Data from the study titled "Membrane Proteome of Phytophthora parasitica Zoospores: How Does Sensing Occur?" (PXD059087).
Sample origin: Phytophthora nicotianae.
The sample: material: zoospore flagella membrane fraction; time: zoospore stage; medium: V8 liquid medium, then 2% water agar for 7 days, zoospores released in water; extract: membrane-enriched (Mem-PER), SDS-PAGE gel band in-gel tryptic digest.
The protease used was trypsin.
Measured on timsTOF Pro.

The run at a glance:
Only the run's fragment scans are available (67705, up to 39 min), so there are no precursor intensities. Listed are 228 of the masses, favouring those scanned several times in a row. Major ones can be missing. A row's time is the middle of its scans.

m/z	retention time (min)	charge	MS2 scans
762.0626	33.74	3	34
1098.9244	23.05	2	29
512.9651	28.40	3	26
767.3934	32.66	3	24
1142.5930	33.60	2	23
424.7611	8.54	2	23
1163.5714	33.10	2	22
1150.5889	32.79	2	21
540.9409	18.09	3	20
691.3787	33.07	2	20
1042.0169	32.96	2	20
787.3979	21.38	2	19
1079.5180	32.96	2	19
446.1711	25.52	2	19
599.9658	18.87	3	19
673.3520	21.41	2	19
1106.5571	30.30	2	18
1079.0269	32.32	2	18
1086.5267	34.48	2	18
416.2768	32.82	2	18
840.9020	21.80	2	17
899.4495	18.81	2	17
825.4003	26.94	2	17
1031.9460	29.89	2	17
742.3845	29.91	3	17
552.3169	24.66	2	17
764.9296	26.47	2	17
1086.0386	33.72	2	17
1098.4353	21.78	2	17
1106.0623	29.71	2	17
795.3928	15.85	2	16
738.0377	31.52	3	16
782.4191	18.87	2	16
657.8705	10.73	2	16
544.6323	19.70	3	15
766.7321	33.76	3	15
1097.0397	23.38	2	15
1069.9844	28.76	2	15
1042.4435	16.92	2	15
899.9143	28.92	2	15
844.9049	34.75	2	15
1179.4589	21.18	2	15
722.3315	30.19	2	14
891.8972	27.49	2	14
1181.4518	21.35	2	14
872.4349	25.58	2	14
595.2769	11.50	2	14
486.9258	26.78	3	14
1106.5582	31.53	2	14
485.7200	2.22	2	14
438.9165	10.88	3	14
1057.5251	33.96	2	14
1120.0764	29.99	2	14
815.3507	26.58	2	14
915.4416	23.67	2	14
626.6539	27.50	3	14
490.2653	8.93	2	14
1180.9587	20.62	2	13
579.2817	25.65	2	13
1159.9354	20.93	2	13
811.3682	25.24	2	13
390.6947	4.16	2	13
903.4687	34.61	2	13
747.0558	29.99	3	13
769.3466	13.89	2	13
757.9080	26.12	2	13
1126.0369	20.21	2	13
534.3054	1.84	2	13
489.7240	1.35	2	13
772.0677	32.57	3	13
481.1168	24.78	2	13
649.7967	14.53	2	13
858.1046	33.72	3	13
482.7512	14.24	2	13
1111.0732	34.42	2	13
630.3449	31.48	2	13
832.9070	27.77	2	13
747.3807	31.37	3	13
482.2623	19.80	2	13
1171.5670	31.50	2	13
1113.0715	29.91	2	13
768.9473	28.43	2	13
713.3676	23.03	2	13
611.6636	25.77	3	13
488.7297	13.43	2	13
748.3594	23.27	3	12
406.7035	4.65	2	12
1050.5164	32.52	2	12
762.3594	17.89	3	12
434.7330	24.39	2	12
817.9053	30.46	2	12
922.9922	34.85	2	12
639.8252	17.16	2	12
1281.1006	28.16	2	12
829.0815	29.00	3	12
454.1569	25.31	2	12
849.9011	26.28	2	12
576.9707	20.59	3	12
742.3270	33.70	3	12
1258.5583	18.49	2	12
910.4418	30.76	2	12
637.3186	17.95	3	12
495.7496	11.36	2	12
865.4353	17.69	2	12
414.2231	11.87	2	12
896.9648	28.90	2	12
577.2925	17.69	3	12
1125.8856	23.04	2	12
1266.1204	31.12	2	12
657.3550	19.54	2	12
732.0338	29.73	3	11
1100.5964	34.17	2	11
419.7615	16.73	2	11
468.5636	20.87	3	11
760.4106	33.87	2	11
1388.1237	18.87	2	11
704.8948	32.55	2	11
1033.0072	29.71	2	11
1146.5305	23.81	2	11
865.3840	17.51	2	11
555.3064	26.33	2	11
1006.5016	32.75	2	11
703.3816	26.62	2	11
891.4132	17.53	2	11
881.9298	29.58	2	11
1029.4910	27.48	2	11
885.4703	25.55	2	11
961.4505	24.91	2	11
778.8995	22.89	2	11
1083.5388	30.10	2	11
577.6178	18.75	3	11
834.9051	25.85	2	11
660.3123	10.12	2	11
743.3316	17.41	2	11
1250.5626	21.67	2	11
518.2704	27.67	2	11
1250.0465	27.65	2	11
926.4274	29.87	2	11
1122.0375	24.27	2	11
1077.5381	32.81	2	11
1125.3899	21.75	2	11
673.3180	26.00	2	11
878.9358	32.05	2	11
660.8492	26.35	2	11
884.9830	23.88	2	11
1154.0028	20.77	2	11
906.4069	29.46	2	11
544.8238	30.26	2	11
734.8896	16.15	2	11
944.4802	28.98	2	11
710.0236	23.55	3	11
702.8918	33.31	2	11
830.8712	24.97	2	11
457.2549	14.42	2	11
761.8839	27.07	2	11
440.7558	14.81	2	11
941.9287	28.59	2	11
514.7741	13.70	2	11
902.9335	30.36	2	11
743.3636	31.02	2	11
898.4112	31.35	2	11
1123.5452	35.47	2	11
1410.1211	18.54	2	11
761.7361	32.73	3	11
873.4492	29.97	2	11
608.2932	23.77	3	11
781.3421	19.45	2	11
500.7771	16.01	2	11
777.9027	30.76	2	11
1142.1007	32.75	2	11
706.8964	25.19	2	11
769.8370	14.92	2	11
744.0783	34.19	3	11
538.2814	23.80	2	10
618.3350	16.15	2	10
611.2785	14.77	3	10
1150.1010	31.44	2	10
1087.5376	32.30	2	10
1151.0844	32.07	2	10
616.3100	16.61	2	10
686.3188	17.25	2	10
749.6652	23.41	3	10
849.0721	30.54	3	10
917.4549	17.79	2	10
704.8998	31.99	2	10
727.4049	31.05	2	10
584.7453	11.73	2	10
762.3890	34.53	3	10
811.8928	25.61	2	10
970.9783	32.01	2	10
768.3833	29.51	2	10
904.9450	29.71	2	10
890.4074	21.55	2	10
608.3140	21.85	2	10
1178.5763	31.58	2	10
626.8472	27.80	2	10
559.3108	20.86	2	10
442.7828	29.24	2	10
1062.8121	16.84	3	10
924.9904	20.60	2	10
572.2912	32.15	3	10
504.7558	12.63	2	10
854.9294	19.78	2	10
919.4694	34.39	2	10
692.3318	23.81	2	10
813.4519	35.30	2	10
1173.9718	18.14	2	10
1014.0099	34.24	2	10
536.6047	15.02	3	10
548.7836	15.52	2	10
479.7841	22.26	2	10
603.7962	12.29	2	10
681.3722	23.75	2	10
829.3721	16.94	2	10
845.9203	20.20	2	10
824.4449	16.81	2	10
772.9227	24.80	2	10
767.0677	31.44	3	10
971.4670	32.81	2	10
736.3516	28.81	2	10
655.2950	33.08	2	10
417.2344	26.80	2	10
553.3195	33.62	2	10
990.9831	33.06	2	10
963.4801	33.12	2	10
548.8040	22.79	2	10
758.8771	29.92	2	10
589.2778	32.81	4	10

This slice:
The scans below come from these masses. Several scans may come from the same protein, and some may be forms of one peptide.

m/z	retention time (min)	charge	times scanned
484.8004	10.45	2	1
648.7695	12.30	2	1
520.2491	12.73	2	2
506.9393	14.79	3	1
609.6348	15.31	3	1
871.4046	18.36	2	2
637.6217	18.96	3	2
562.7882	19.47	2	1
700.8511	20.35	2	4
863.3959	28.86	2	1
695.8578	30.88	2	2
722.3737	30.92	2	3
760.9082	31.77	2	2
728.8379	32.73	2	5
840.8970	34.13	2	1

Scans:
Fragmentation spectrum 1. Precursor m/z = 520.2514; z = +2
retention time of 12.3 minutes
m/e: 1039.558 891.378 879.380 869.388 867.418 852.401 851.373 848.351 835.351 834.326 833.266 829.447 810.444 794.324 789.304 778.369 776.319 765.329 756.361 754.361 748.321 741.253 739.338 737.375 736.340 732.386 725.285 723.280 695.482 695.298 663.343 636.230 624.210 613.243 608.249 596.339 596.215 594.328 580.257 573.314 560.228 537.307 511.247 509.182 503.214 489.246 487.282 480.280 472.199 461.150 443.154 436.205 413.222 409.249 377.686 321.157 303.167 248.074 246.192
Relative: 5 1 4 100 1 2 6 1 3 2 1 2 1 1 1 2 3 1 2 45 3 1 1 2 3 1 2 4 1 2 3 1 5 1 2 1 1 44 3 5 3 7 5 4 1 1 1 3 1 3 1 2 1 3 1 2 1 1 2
Possible identities:
- GLDC(cam)GGAYVK - 0.99
Marked peaks: 377.686 -> y7++ | 409.249 -> y3+ | 480.280 -> y4+ | 511.247 -> precursor-H2O++ | 537.307 -> y5+ | 594.328 -> y6+ | 613.243 -> b7-H2O+ | 754.361 -> y7+ | 776.319 -> b8-H2O+ | 794.324 -> b8+ | 851.373 -> y8-H2O+ | 869.388 -> y8+

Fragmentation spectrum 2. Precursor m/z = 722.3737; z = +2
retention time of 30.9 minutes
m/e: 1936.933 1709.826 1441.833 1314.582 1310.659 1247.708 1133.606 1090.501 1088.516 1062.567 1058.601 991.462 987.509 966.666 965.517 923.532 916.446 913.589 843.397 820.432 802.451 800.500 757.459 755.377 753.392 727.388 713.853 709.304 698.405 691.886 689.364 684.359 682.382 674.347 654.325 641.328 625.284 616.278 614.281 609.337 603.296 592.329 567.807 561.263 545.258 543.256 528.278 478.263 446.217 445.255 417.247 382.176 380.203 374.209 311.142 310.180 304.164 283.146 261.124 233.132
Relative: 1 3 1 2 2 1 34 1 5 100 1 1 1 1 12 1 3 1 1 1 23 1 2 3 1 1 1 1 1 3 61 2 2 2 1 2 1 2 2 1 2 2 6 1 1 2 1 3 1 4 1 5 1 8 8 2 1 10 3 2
Possible identities:
- FYAPYIPNPAYK - 0.99
Marked peaks: 233.132 -> internal PY-CO | 261.124 -> internal PY | 283.146 -> a2+ | 310.180 -> y2+ | 311.142 -> b2+ | 374.209 -> internal PYI | 382.176 -> b3+ | 478.263 -> y4+ | 543.256 -> internal PNPAY | 689.364 -> y6+ | 713.853 -> precursor-NH3++ | 727.388 -> a6+ | 755.377 -> b6+ | 802.451 -> y7+ | 965.517 -> y8+ | 1062.567 -> y9+ | 1133.606 -> y10+

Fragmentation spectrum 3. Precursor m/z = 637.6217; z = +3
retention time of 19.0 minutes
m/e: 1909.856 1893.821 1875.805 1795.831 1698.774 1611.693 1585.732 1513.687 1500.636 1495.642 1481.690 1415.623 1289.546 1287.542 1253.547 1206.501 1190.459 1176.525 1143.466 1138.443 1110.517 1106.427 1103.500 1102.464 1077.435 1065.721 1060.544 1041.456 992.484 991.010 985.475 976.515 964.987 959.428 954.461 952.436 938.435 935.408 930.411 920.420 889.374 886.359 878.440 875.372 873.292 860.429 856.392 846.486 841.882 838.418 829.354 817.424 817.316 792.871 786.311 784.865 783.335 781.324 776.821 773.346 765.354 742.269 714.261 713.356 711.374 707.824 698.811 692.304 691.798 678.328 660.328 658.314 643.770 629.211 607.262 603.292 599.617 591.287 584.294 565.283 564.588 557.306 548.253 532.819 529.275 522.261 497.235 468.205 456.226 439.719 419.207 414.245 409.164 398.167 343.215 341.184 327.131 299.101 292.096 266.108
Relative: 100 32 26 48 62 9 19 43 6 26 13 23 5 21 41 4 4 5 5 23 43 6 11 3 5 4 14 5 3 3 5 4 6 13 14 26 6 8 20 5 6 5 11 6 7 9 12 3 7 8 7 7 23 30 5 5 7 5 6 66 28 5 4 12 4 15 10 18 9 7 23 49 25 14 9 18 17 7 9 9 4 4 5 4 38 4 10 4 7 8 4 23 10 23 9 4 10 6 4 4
Possible identities:
- DPNAVKPDDWDEDAPAR - 0.99
Marked peaks: 327.131 -> b3+ | 341.184 -> internal KPD | 343.215 -> y3+ | 398.167 -> b4+ | 414.245 -> y4+ | 419.207 -> b8++ | 468.205 -> b9-NH3++ | 497.235 -> b5+ | 529.275 -> y5+ | 643.770 -> y11++ | 658.314 -> y6+ | 691.798 -> b12++ | 698.811 -> y12-H2O++ | 707.824 -> y12++ | 773.346 -> y7+ | 792.871 -> y14++ | 935.408 -> b9-NH3+ | 952.436 -> b9+ | 959.428 -> y8+ | 1253.547 -> b11+ | 1513.687 -> y13+ | 1698.774 -> y15+ | 1795.831 -> y16+

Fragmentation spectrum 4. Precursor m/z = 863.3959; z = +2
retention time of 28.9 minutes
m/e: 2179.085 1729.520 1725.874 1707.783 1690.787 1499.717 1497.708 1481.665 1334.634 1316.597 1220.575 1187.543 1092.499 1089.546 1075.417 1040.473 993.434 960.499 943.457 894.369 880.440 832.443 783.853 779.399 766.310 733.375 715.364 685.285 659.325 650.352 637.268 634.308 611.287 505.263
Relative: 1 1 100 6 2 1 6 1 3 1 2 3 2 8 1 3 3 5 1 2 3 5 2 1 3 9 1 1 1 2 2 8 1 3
Possible identities:
- IDYNMEQVVEQTEK - 0.90
Marked peaks: 505.263 -> y4+ | 634.308 -> y5+ | 637.268 -> b5+ | 715.364 -> y6-H2O+ | 733.375 -> y6+ | 766.310 -> b6+ | 832.443 -> y7+ | 894.369 -> b7+ | 960.499 -> y8+ | 993.434 -> b8+ | 1089.546 -> y9+ | 1092.499 -> b9+ | 1220.575 -> y10+ | 1334.634 -> y11+ | 1497.708 -> y12+

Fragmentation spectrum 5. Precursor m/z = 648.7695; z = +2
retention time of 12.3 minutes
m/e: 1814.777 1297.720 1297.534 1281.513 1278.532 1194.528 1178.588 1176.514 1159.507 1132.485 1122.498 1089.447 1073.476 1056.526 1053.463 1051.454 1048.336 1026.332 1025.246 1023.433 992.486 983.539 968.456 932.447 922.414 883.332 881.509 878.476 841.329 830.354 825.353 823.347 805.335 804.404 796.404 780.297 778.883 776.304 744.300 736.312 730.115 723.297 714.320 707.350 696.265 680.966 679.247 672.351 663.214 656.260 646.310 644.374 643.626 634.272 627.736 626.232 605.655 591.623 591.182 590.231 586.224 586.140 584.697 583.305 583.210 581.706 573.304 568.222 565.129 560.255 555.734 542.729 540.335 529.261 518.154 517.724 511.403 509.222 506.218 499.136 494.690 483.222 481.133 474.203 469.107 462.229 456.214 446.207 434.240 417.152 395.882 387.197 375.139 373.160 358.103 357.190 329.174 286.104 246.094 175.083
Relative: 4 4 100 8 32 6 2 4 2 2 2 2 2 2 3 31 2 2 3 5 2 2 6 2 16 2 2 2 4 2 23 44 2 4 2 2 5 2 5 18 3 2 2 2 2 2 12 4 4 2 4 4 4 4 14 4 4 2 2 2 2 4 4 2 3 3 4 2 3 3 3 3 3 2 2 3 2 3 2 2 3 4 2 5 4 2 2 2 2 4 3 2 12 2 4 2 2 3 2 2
Possible identities:
- C(pam)AEVSGC(cam)GEWK - 0.90
Marked peaks: 246.094 -> b2+ | 375.139 -> b3+ | 446.207 -> a4+ | 462.229 -> y3+ | 474.203 -> b4+ | 517.724 -> y9-NH3++ | 736.312 -> y6+ | 805.335 -> y7-H2O+ | 823.347 -> y7+ | 922.414 -> y8+ | 1051.454 -> y9+ | 1122.498 -> y10+

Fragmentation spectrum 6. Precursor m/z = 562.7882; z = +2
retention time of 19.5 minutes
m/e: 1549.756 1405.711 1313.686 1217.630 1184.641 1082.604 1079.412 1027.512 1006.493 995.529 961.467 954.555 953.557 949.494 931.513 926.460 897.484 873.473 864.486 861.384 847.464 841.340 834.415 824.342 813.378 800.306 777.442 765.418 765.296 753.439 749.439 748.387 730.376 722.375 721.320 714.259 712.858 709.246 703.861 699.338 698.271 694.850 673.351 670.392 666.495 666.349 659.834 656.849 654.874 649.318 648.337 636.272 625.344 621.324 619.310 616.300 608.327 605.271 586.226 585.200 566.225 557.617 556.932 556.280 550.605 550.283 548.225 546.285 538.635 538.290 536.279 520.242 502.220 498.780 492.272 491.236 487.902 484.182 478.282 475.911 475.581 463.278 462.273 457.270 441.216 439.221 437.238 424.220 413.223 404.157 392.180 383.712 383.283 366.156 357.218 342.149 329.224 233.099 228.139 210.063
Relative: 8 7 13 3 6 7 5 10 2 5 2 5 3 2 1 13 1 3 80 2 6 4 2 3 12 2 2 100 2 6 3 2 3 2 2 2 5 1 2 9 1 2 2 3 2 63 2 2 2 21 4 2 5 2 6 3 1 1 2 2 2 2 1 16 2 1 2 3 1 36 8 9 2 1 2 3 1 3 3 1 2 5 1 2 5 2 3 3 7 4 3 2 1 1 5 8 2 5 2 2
Possible identities:
- EMVVQYEVK - 0.99
Marked peaks: 233.099 -> a2+ | 342.149 -> b3-H2O+ | 357.218 -> y3-H2O+ | 441.216 -> b4-H2O+ | 520.242 -> internal VQYE | 538.290 -> y4+ | 648.337 -> y5-H2O+ | 649.318 -> y5-NH3+ | 666.349 -> y5+ | 748.387 -> y6-NH3+ | 765.418 -> y6+ | 847.464 -> y7-NH3+ | 861.384 -> b7-H2O+ | 864.486 -> y7+ | 995.529 -> y8+

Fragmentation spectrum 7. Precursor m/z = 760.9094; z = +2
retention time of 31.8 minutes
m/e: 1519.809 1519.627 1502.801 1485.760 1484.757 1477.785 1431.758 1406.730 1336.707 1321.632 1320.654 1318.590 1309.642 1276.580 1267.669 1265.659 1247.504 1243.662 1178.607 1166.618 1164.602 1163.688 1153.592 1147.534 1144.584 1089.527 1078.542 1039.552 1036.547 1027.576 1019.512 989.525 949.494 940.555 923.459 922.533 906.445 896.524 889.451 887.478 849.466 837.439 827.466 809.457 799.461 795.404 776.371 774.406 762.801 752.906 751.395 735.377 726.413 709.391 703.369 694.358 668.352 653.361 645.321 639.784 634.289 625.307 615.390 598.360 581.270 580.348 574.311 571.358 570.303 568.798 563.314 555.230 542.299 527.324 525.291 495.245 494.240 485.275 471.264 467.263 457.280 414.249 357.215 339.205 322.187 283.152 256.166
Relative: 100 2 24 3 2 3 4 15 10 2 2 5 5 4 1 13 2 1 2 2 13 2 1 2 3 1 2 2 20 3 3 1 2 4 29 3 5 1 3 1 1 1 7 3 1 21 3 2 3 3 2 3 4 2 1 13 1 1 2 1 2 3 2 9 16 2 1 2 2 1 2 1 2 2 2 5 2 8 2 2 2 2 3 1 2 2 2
Possible identities:
- ALATQLQTLSGDFR - 0.99
Marked peaks: 256.166 -> b3+ | 322.187 -> y2+ | 339.205 -> b4-H2O+ | 357.215 -> b4+ | 457.280 -> a5+ | 467.263 -> b5-H2O+ | 485.275 -> b5+ | 494.240 -> y4+ | 580.348 -> b6-H2O+ | 581.270 -> y5+ | 598.360 -> b6+ | 694.358 -> y6+ | 709.391 -> b7-NH3+ | 726.413 -> b7+ | 795.404 -> y7+ | 809.457 -> b8-H2O+ | 827.466 -> b8+ | 906.445 -> y8-NH3+ | 922.533 -> b9-H2O+ | 923.459 -> y8+ | 940.555 -> b9+ | 1019.512 -> y9-NH3+ | 1027.576 -> b10+ | 1036.547 -> y9+ | 1164.602 -> y10+ | 1265.659 -> y11+ | 1336.707 -> y12+ | 1431.758 -> y13-H2O+

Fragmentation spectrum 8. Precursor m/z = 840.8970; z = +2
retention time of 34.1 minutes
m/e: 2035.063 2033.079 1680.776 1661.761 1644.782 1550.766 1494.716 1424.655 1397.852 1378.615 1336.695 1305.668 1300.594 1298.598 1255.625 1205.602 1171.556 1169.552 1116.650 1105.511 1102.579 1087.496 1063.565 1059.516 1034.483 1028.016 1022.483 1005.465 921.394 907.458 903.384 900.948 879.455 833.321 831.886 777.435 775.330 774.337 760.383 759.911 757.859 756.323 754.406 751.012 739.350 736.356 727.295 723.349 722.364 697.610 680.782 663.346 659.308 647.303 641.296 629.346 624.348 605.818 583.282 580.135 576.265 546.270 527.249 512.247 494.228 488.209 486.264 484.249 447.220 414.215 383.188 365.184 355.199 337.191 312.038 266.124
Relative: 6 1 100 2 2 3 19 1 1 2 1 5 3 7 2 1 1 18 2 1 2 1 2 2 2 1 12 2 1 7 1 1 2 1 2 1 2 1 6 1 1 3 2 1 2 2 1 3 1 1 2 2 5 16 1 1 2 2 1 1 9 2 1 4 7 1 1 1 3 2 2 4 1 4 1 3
Possible identities:
- EGPVEFDFLAENDAK - 0.99
Marked peaks: 355.199 -> a4+ | 365.184 -> b4-H2O+ | 383.188 -> b4+ | 447.220 -> y4+ | 494.228 -> b5-H2O+ | 576.265 -> y5+ | 641.296 -> b6-H2O+ | 647.303 -> y6+ | 659.308 -> b6+ | 739.350 -> y13-NH3++ | 756.323 -> b7-H2O+ | 760.383 -> y7+ | 774.337 -> b7+ | 831.886 -> precursor-H2O++ | 903.384 -> b8-H2O+ | 907.458 -> y8+ | 921.394 -> b8+ | 1005.465 -> y9-NH3+ | 1022.483 -> y9+ | 1034.483 -> b9+ | 1087.496 -> b10-H2O+ | 1105.511 -> b10+ | 1169.552 -> y10+ | 1298.598 -> y11+ | 1494.716 -> y13+ | 1680.776 -> precursor+

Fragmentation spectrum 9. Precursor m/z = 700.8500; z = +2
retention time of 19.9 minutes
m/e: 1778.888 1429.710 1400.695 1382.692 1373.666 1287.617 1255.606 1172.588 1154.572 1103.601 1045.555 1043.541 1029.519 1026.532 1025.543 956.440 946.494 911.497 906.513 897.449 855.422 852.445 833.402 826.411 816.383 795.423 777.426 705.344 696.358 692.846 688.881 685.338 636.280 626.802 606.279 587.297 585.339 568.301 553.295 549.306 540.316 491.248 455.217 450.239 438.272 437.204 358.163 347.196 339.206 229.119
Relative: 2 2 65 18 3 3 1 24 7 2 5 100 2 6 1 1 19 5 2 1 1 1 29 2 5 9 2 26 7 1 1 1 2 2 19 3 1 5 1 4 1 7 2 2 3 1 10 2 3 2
Possible identities:
- LDEPLQVDGSEAK - 0.99
Marked peaks: 229.119 -> b2+ | 339.206 -> internal PLQ | 347.196 -> y3+ | 358.163 -> b3+ | 437.204 -> b4-H2O+ | 438.272 -> internal PLQV | 455.217 -> b4+ | 491.248 -> y5+ | 568.301 -> b5+ | 606.279 -> y6+ | 696.358 -> b6+ | 705.344 -> y7+ | 777.426 -> b7-H2O+ | 795.423 -> b7+ | 816.383 -> y8-NH3+ | 833.402 -> y8+ | 946.494 -> y9+ | 1025.543 -> y10-H2O+ | 1026.532 -> y10-NH3+ | 1043.541 -> y10+ | 1154.572 -> y11-H2O+ | 1172.588 -> y11+ | 1287.617 -> y12+ | 1400.695 -> precursor+

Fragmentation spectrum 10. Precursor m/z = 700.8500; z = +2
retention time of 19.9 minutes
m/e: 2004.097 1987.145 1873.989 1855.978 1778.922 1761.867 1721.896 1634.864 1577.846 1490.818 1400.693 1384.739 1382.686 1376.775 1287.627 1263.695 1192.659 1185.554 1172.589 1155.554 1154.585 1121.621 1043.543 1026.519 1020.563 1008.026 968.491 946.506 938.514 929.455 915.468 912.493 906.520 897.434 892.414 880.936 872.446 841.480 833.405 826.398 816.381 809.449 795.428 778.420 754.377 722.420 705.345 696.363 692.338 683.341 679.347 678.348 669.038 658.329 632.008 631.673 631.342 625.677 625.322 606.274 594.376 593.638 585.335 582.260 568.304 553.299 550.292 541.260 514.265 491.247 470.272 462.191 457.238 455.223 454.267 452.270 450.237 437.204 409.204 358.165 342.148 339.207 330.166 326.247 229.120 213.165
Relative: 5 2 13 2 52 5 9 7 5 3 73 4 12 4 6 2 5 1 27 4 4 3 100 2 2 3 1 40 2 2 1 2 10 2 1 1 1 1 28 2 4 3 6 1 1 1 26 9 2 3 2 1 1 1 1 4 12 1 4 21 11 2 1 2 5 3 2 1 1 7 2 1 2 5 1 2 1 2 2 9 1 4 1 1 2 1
Same precursor as scan 9 and at about the same time. Shared peaks include scan 9's y5+, y6+, y7+, y8+, y9+, y10+, y11+ and y12+.
Possible identities:
- LDEPLQVDGSEAK - 0.99
Marked peaks: 229.120 -> b2+ | 330.166 -> a3+ | 339.207 -> internal PLQ | 358.165 -> b3+ | 437.204 -> b4-H2O+ | 455.223 -> b4+ | 491.247 -> y5+ | 550.292 -> b5-H2O+ | 553.299 -> internal PLQVD | 568.304 -> b5+ | 606.274 -> y6+ | 678.348 -> b6-H2O+ | 679.347 -> b6-NH3+ | 692.338 -> precursor-NH3++ | 696.363 -> b6+ | 705.345 -> y7+ | 795.428 -> b7+ | 816.381 -> y8-NH3+ | 833.405 -> y8+ | 929.455 -> y9-NH3+ | 946.506 -> y9+ | 1026.519 -> y10-NH3+ | 1043.543 -> y10+ | 1154.585 -> y11-H2O+ | 1155.554 -> y11-NH3+ | 1172.589 -> y11+ | 1287.627 -> y12+ | 1400.693 -> precursor+

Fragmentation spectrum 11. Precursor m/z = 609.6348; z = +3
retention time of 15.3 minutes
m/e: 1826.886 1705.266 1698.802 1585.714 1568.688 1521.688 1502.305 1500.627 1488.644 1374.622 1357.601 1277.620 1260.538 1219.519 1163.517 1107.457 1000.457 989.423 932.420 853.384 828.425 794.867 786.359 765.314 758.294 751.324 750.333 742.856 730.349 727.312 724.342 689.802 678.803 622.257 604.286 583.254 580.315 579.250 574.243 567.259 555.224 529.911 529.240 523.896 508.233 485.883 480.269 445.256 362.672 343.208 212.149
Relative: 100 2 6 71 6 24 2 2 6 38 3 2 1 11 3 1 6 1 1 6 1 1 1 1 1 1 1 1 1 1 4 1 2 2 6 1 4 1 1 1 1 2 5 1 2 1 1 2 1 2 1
Possible identities:
- KIPNPNYFEDEHPAR - 0.99
Marked peaks: 343.208 -> y3+ | 362.672 -> y6++ | 480.269 -> y4+ | 529.240 -> y13+++ | 678.803 -> y11-H2O++ | 724.342 -> y6+ | 742.856 -> b12++ | 853.384 -> y7+ | 1000.457 -> y8+ | 1163.517 -> y9+ | 1260.538 -> y10-NH3+ | 1357.601 -> y11-NH3+ | 1374.622 -> y11+ | 1488.644 -> y12+ | 1568.688 -> y13-NH3+ | 1585.714 -> y13+ | 1698.802 -> y14+ | 1826.886 -> precursor+

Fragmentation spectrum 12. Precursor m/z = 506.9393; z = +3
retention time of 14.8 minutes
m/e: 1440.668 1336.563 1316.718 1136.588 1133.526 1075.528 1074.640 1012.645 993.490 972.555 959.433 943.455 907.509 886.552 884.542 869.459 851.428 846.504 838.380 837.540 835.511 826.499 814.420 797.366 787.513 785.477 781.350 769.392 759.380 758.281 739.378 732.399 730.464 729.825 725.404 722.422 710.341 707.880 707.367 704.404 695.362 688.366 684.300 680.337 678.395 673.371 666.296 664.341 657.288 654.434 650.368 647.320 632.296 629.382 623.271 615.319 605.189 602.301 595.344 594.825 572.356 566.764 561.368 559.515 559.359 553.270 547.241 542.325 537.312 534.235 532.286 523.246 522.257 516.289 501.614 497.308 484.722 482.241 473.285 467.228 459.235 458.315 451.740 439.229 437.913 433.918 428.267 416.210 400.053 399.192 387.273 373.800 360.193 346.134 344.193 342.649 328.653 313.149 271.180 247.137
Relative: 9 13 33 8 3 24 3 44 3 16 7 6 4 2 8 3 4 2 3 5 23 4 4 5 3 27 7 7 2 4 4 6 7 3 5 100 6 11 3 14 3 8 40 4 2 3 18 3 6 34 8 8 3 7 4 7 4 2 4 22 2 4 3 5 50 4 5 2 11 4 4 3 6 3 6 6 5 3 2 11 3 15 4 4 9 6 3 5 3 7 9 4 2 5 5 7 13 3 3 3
Possible identities:
- SDKDTHLYTAVIR - 0.99
Marked peaks: 271.180 -> y2-NH3+ | 313.149 -> b3-H2O+ | 342.649 -> b6++ | 387.273 -> y3+ | 399.192 -> b7++ | 458.315 -> y4+ | 467.228 -> internal DTHL | 482.241 -> internal KDTH | 537.312 -> y9++ | 542.325 -> y5-NH3+ | 547.241 -> b5+ | 559.359 -> y5+ | 566.764 -> b10++ | 594.825 -> y10++ | 650.368 -> y11-NH3++ | 664.341 -> b12-NH3++ | 666.296 -> b6-H2O+ | 684.300 -> b6+ | 704.404 -> y6-H2O+ | 707.367 -> y12-H2O++ | 707.880 -> y12-NH3++ | 722.422 -> y6+ | 769.392 -> a7+ | 797.366 -> b7+ | 835.511 -> y7+ | 972.555 -> y8+ | 1316.718 -> y11+

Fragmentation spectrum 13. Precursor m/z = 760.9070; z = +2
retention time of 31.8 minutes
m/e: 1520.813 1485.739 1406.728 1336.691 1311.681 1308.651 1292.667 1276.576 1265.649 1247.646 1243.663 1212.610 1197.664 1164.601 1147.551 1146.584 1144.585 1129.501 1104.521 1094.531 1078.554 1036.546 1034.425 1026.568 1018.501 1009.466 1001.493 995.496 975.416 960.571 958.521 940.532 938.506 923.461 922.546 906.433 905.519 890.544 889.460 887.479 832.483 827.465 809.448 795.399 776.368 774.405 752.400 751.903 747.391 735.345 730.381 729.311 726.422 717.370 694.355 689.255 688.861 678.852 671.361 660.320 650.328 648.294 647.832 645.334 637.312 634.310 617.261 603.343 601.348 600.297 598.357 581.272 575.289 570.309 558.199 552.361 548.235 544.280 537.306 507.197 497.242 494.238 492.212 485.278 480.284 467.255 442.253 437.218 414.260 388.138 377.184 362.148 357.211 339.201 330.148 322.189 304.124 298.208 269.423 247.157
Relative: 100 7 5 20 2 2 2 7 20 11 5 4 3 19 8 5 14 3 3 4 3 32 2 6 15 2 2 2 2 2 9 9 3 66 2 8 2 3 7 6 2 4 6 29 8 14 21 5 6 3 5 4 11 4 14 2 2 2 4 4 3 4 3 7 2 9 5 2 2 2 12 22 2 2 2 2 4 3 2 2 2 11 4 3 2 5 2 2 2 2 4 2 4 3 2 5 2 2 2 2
The same precursor as scan 7 and at about the same time. Shared peaks include that scan's y5+, y6+, y7+, y8+, y9+, y10+, y11+ and y12+.
Possible identities:
- ALATQLQTLSGDFR - 0.99
Marked peaks: 322.189 -> y2+ | 339.201 -> b4-H2O+ | 357.211 -> b4+ | 437.218 -> y3+ | 467.255 -> b5-H2O+ | 485.278 -> b5+ | 494.238 -> y4+ | 581.272 -> y5+ | 598.357 -> b6+ | 694.355 -> y6+ | 726.422 -> b7+ | 751.903 -> precursor-H2O++ | 752.400 -> precursor-NH3++ | 795.399 -> y7+ | 809.448 -> b8-H2O+ | 827.465 -> b8+ | 906.433 -> y8-NH3+ | 922.546 -> b9-H2O+ | 923.461 -> y8+ | 940.532 -> b9+ | 1036.546 -> y9+ | 1146.584 -> y10-H2O+ | 1164.601 -> y10+ | 1247.646 -> y11-H2O+ | 1265.649 -> y11+ | 1336.691 -> y12+ | 1520.813 -> precursor+

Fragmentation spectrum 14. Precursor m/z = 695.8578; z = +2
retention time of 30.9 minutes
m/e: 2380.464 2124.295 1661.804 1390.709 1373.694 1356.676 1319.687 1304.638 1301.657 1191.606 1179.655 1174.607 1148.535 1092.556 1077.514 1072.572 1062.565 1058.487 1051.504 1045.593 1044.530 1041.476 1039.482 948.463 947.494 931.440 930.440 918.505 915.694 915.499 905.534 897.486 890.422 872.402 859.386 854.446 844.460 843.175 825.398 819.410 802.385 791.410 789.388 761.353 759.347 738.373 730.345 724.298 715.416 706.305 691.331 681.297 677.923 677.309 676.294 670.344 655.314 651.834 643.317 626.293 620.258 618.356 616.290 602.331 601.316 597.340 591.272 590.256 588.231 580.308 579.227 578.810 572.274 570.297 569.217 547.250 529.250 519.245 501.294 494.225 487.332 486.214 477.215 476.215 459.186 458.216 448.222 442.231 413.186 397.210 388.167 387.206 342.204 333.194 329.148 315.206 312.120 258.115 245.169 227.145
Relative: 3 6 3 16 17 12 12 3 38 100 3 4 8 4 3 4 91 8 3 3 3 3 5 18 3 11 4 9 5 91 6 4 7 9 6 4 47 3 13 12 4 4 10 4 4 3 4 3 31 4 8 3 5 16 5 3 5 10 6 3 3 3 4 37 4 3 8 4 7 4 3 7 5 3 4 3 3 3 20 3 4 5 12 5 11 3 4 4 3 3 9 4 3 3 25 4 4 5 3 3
Possible identities:
- AQEFAELTWAPK - 0.99
Marked peaks: 312.120 -> b3-NH3+ | 315.206 -> y3+ | 329.148 -> b3+ | 448.222 -> a4+ | 459.186 -> b4-NH3+ | 476.215 -> b4+ | 529.250 -> b5-H2O+ | 547.250 -> b5+ | 602.331 -> y5+ | 651.834 -> y11-NH3++ | 676.294 -> b6+ | 715.416 -> y6+ | 789.388 -> b7+ | 844.460 -> y7+ | 872.402 -> b8-H2O+ | 890.422 -> b8+ | 897.486 -> y8-H2O+ | 915.499 -> y8+ | 1058.487 -> b9-H2O+ | 1062.565 -> y9+ | 1191.606 -> y10+ | 1301.657 -> y11-H2O+ | 1319.687 -> y11+ | 1390.709 -> precursor+

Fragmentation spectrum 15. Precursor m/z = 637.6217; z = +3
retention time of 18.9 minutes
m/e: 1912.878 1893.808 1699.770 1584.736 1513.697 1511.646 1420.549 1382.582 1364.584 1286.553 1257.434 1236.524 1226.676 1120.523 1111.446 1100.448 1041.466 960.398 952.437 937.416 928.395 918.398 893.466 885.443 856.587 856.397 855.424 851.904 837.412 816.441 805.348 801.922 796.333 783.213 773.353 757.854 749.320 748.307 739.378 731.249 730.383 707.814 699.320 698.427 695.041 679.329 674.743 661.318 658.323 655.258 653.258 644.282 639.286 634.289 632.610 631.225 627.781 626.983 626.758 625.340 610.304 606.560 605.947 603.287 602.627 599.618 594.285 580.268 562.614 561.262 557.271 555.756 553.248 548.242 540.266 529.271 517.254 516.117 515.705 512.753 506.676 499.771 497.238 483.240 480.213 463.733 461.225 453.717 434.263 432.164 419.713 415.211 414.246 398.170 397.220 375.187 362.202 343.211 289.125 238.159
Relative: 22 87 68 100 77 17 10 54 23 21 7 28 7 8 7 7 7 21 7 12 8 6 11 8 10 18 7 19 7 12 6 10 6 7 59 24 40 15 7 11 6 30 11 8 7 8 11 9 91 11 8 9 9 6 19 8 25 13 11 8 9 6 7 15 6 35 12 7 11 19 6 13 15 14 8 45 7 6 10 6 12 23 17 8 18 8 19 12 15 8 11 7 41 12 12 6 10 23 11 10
The same precursor as scan 3 and at about the same time. The peaks in common include that scan's b9+, y3+, y4+, y5+, y6+, y7+, y12++ and y13+.
Possible identities:
- DPNAVKPDDWDEDAPAR - 0.99
Marked peaks: 343.211 -> y3+ | 397.220 -> y4-NH3+ | 398.170 -> b4+ | 414.246 -> y4+ | 480.213 -> y8++ | 497.238 -> b5+ | 529.271 -> y5+ | 625.340 -> b6+ | 658.323 -> y6+ | 707.814 -> y12++ | 749.320 -> b13++ | 773.353 -> y7+ | 837.412 -> b8+ | 952.437 -> b9+ | 1120.523 -> b10-H2O+ | 1236.524 -> b11-NH3+ | 1286.553 -> y11+ | 1364.584 -> b12-H2O+ | 1382.582 -> b12+ | 1513.697 -> y13+ | 1584.736 -> y14+

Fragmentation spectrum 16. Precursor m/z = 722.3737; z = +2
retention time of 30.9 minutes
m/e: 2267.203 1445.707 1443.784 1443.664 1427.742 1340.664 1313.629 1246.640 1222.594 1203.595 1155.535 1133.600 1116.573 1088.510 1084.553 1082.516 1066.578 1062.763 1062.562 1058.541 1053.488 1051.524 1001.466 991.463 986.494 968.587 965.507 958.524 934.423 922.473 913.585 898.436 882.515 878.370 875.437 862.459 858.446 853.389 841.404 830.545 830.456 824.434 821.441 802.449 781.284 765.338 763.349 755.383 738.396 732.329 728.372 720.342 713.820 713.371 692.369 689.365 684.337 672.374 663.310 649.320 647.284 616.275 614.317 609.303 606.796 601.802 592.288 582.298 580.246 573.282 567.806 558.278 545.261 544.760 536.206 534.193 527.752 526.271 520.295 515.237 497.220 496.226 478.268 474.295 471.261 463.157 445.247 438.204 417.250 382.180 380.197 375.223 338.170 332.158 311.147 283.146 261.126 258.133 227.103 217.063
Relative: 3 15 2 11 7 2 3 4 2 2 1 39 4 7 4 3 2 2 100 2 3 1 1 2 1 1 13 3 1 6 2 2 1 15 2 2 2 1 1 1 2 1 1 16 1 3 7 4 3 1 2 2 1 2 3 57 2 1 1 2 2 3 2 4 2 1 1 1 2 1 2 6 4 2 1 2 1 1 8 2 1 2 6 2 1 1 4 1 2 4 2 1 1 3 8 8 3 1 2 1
The same precursor as scan 2 and at about the same time. The peaks in common include that scan's b3+, b6+, y4+, y6+, y7+, y8+, y9+ and y10+.
Possible identities:
- FYAPYIPNPAYK - 0.99
Marked peaks: 261.126 -> internal PY | 283.146 -> a2+ | 380.197 -> internal PNPA | 382.180 -> b3+ | 445.247 -> internal APYI | 471.261 -> internal PYIP | 478.268 -> y4+ | 689.365 -> y6+ | 713.371 -> precursor-H2O++ | 755.383 -> b6+ | 802.449 -> y7+ | 965.507 -> y8+ | 1062.562 -> y9+ | 1116.573 -> b10-H2O+ | 1133.600 -> y10+
Likely also present: EPEPIDFDYYR, charge 2, m/z 722.33; its peaks: 227.103 -> b2+ | 616.275 -> y4+ | 763.349 -> y5+ | 878.370 -> y6+ | 1088.510 -> y8+

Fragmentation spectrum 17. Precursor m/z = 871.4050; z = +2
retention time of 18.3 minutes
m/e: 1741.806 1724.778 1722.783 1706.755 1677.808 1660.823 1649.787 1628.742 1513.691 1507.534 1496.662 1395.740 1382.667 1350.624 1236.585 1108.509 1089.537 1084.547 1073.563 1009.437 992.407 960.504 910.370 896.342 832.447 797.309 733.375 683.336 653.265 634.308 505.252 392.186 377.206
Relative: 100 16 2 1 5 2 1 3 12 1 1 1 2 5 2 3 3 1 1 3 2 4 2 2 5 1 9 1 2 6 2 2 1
Compared with scan 4, the neutral mass is about 16.02 Da heavier. Shared peaks include scan 4's y5+, y6+, y7+, y8+ and y9+. Shifted by that mass: that scan's b7+ to 910.370, b8+ to 1009.437, b9+ to 1108.509, y10+ to 1236.585, y11+ to 1350.624.
Possible identities:
- IDYNM(ox)EQVVEQTEK - 0.99
Marked peaks: 377.206 -> y3+ | 392.186 -> b3+ | 634.308 -> y5+ | 653.265 -> b5+ | 733.375 -> y6+ | 832.447 -> y7+ | 910.370 -> b7+ | 960.504 -> y8+ | 992.407 -> b8-NH3+ | 1009.437 -> b8+ | 1089.537 -> y9+ | 1108.509 -> b9+ | 1236.585 -> y10+ | 1350.624 -> y11+ | 1496.662 -> y12-NH3+ | 1513.691 -> y12+ | 1628.742 -> y13+ | 1741.806 -> precursor+

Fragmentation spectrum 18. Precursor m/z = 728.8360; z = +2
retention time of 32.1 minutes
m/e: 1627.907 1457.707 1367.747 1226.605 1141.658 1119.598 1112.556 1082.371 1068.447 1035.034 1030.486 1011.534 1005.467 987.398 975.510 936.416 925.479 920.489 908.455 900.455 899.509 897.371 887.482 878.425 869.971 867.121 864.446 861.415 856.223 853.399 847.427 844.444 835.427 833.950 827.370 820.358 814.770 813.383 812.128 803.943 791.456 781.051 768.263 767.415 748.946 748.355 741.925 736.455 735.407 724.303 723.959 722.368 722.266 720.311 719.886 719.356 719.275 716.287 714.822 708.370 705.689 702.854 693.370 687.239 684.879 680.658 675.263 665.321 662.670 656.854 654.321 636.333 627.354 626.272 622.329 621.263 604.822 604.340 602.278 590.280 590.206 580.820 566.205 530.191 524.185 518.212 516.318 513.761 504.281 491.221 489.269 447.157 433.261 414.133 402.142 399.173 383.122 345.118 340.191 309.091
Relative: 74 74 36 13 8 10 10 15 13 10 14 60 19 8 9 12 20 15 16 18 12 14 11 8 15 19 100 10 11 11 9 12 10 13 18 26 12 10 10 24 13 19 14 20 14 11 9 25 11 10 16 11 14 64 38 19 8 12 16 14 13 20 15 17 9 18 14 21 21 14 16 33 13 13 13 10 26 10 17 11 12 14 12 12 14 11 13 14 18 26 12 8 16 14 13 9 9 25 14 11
Possible identities:
- DDNTFEVFVDQK - 0.99
Marked peaks: 489.269 -> y4+ | 636.333 -> y5+ | 720.311 -> precursor-NH3++ | 722.266 -> b6+ | 735.407 -> y6+ | 847.427 -> y7-NH3+ | 864.446 -> y7+ | 1112.556 -> y9+ | 1226.605 -> y10+

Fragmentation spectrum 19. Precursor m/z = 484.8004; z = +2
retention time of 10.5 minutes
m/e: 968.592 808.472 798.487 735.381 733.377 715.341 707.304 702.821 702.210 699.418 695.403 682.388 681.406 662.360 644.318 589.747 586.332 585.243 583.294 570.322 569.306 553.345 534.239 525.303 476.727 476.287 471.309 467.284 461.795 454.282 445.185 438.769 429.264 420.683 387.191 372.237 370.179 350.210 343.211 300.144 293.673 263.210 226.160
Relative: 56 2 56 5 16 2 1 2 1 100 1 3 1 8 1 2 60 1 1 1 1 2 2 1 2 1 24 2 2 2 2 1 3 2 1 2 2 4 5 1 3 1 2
Possible identities:
- GLVLDKPAR - 0.99
Marked peaks: 293.673 -> y5++ | 343.211 -> y3+ | 350.210 -> y6++ | 454.282 -> y4-NH3+ | 471.309 -> y4+ | 476.287 -> precursor-NH3++ | 569.306 -> y5-NH3+ | 586.332 -> y5+ | 681.406 -> y6-H2O+ | 682.388 -> y6-NH3+ | 699.418 -> y6+ | 798.487 -> y7+ | 968.592 -> precursor+

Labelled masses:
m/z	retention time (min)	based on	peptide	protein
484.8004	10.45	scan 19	GLVLDKPAR	Calnexin (W2GB85)
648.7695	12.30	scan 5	C(pam)AEVSGC(cam)GEWK	Calnexin (W2GB85)
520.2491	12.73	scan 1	GLDC(cam)GGAYVK	Calnexin (W2GB85)
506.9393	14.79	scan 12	SDKDTHLYTAVIR	Calnexin (W2GB85)
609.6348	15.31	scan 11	KIPNPNYFEDEHPAR	Calnexin (W2GB85)
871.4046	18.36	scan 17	IDYNM(ox)EQVVEQTEK	Syntaxin-41 (W2GU63)
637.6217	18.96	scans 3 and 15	DPNAVKPDDWDEDAPAR	Calnexin (W2GB85)
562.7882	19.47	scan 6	EMVVQYEVK	Calnexin (W2GB85)
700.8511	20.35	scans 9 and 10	LDEPLQVDGSEAK	Calnexin (W2GB85)
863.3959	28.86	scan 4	IDYNMEQVVEQTEK	Syntaxin-41 (W2GU63)
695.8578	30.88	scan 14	AQEFAELTWAPK	Calnexin (W2GB85)
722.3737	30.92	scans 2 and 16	FYAPYIPNPAYK	Calnexin (W2GB85)
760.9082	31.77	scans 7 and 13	ALATQLQTLSGDFR	Syntaxin-41 (W2GU63)
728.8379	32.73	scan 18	DDNTFEVFVDQK	Calnexin (W2GB85)
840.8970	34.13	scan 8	EGPVEFDFLAENDAK	Syntaxin-41 (W2GU63)

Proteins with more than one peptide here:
- Scans 1, 2, 3, 5, 6, 9, 10, 11, 12, 14, 15, 16, 18 and 19: 11 peptides of Calnexin (L915_14727, W2GB85). These scans cover residues 104-112, 120-132, 134-142, 146-155, 217-241, 281-297, 346-356, 369-380, 387-401 and 433-444 of its 557 residues.
- Scans 4, 7, 8, 13 and 17: 3 peptides of Syntaxin-41 (AM587_10007819, W2GU63). These scans cover residues 142-155, 170-184 and 248-261 of its 301 residues.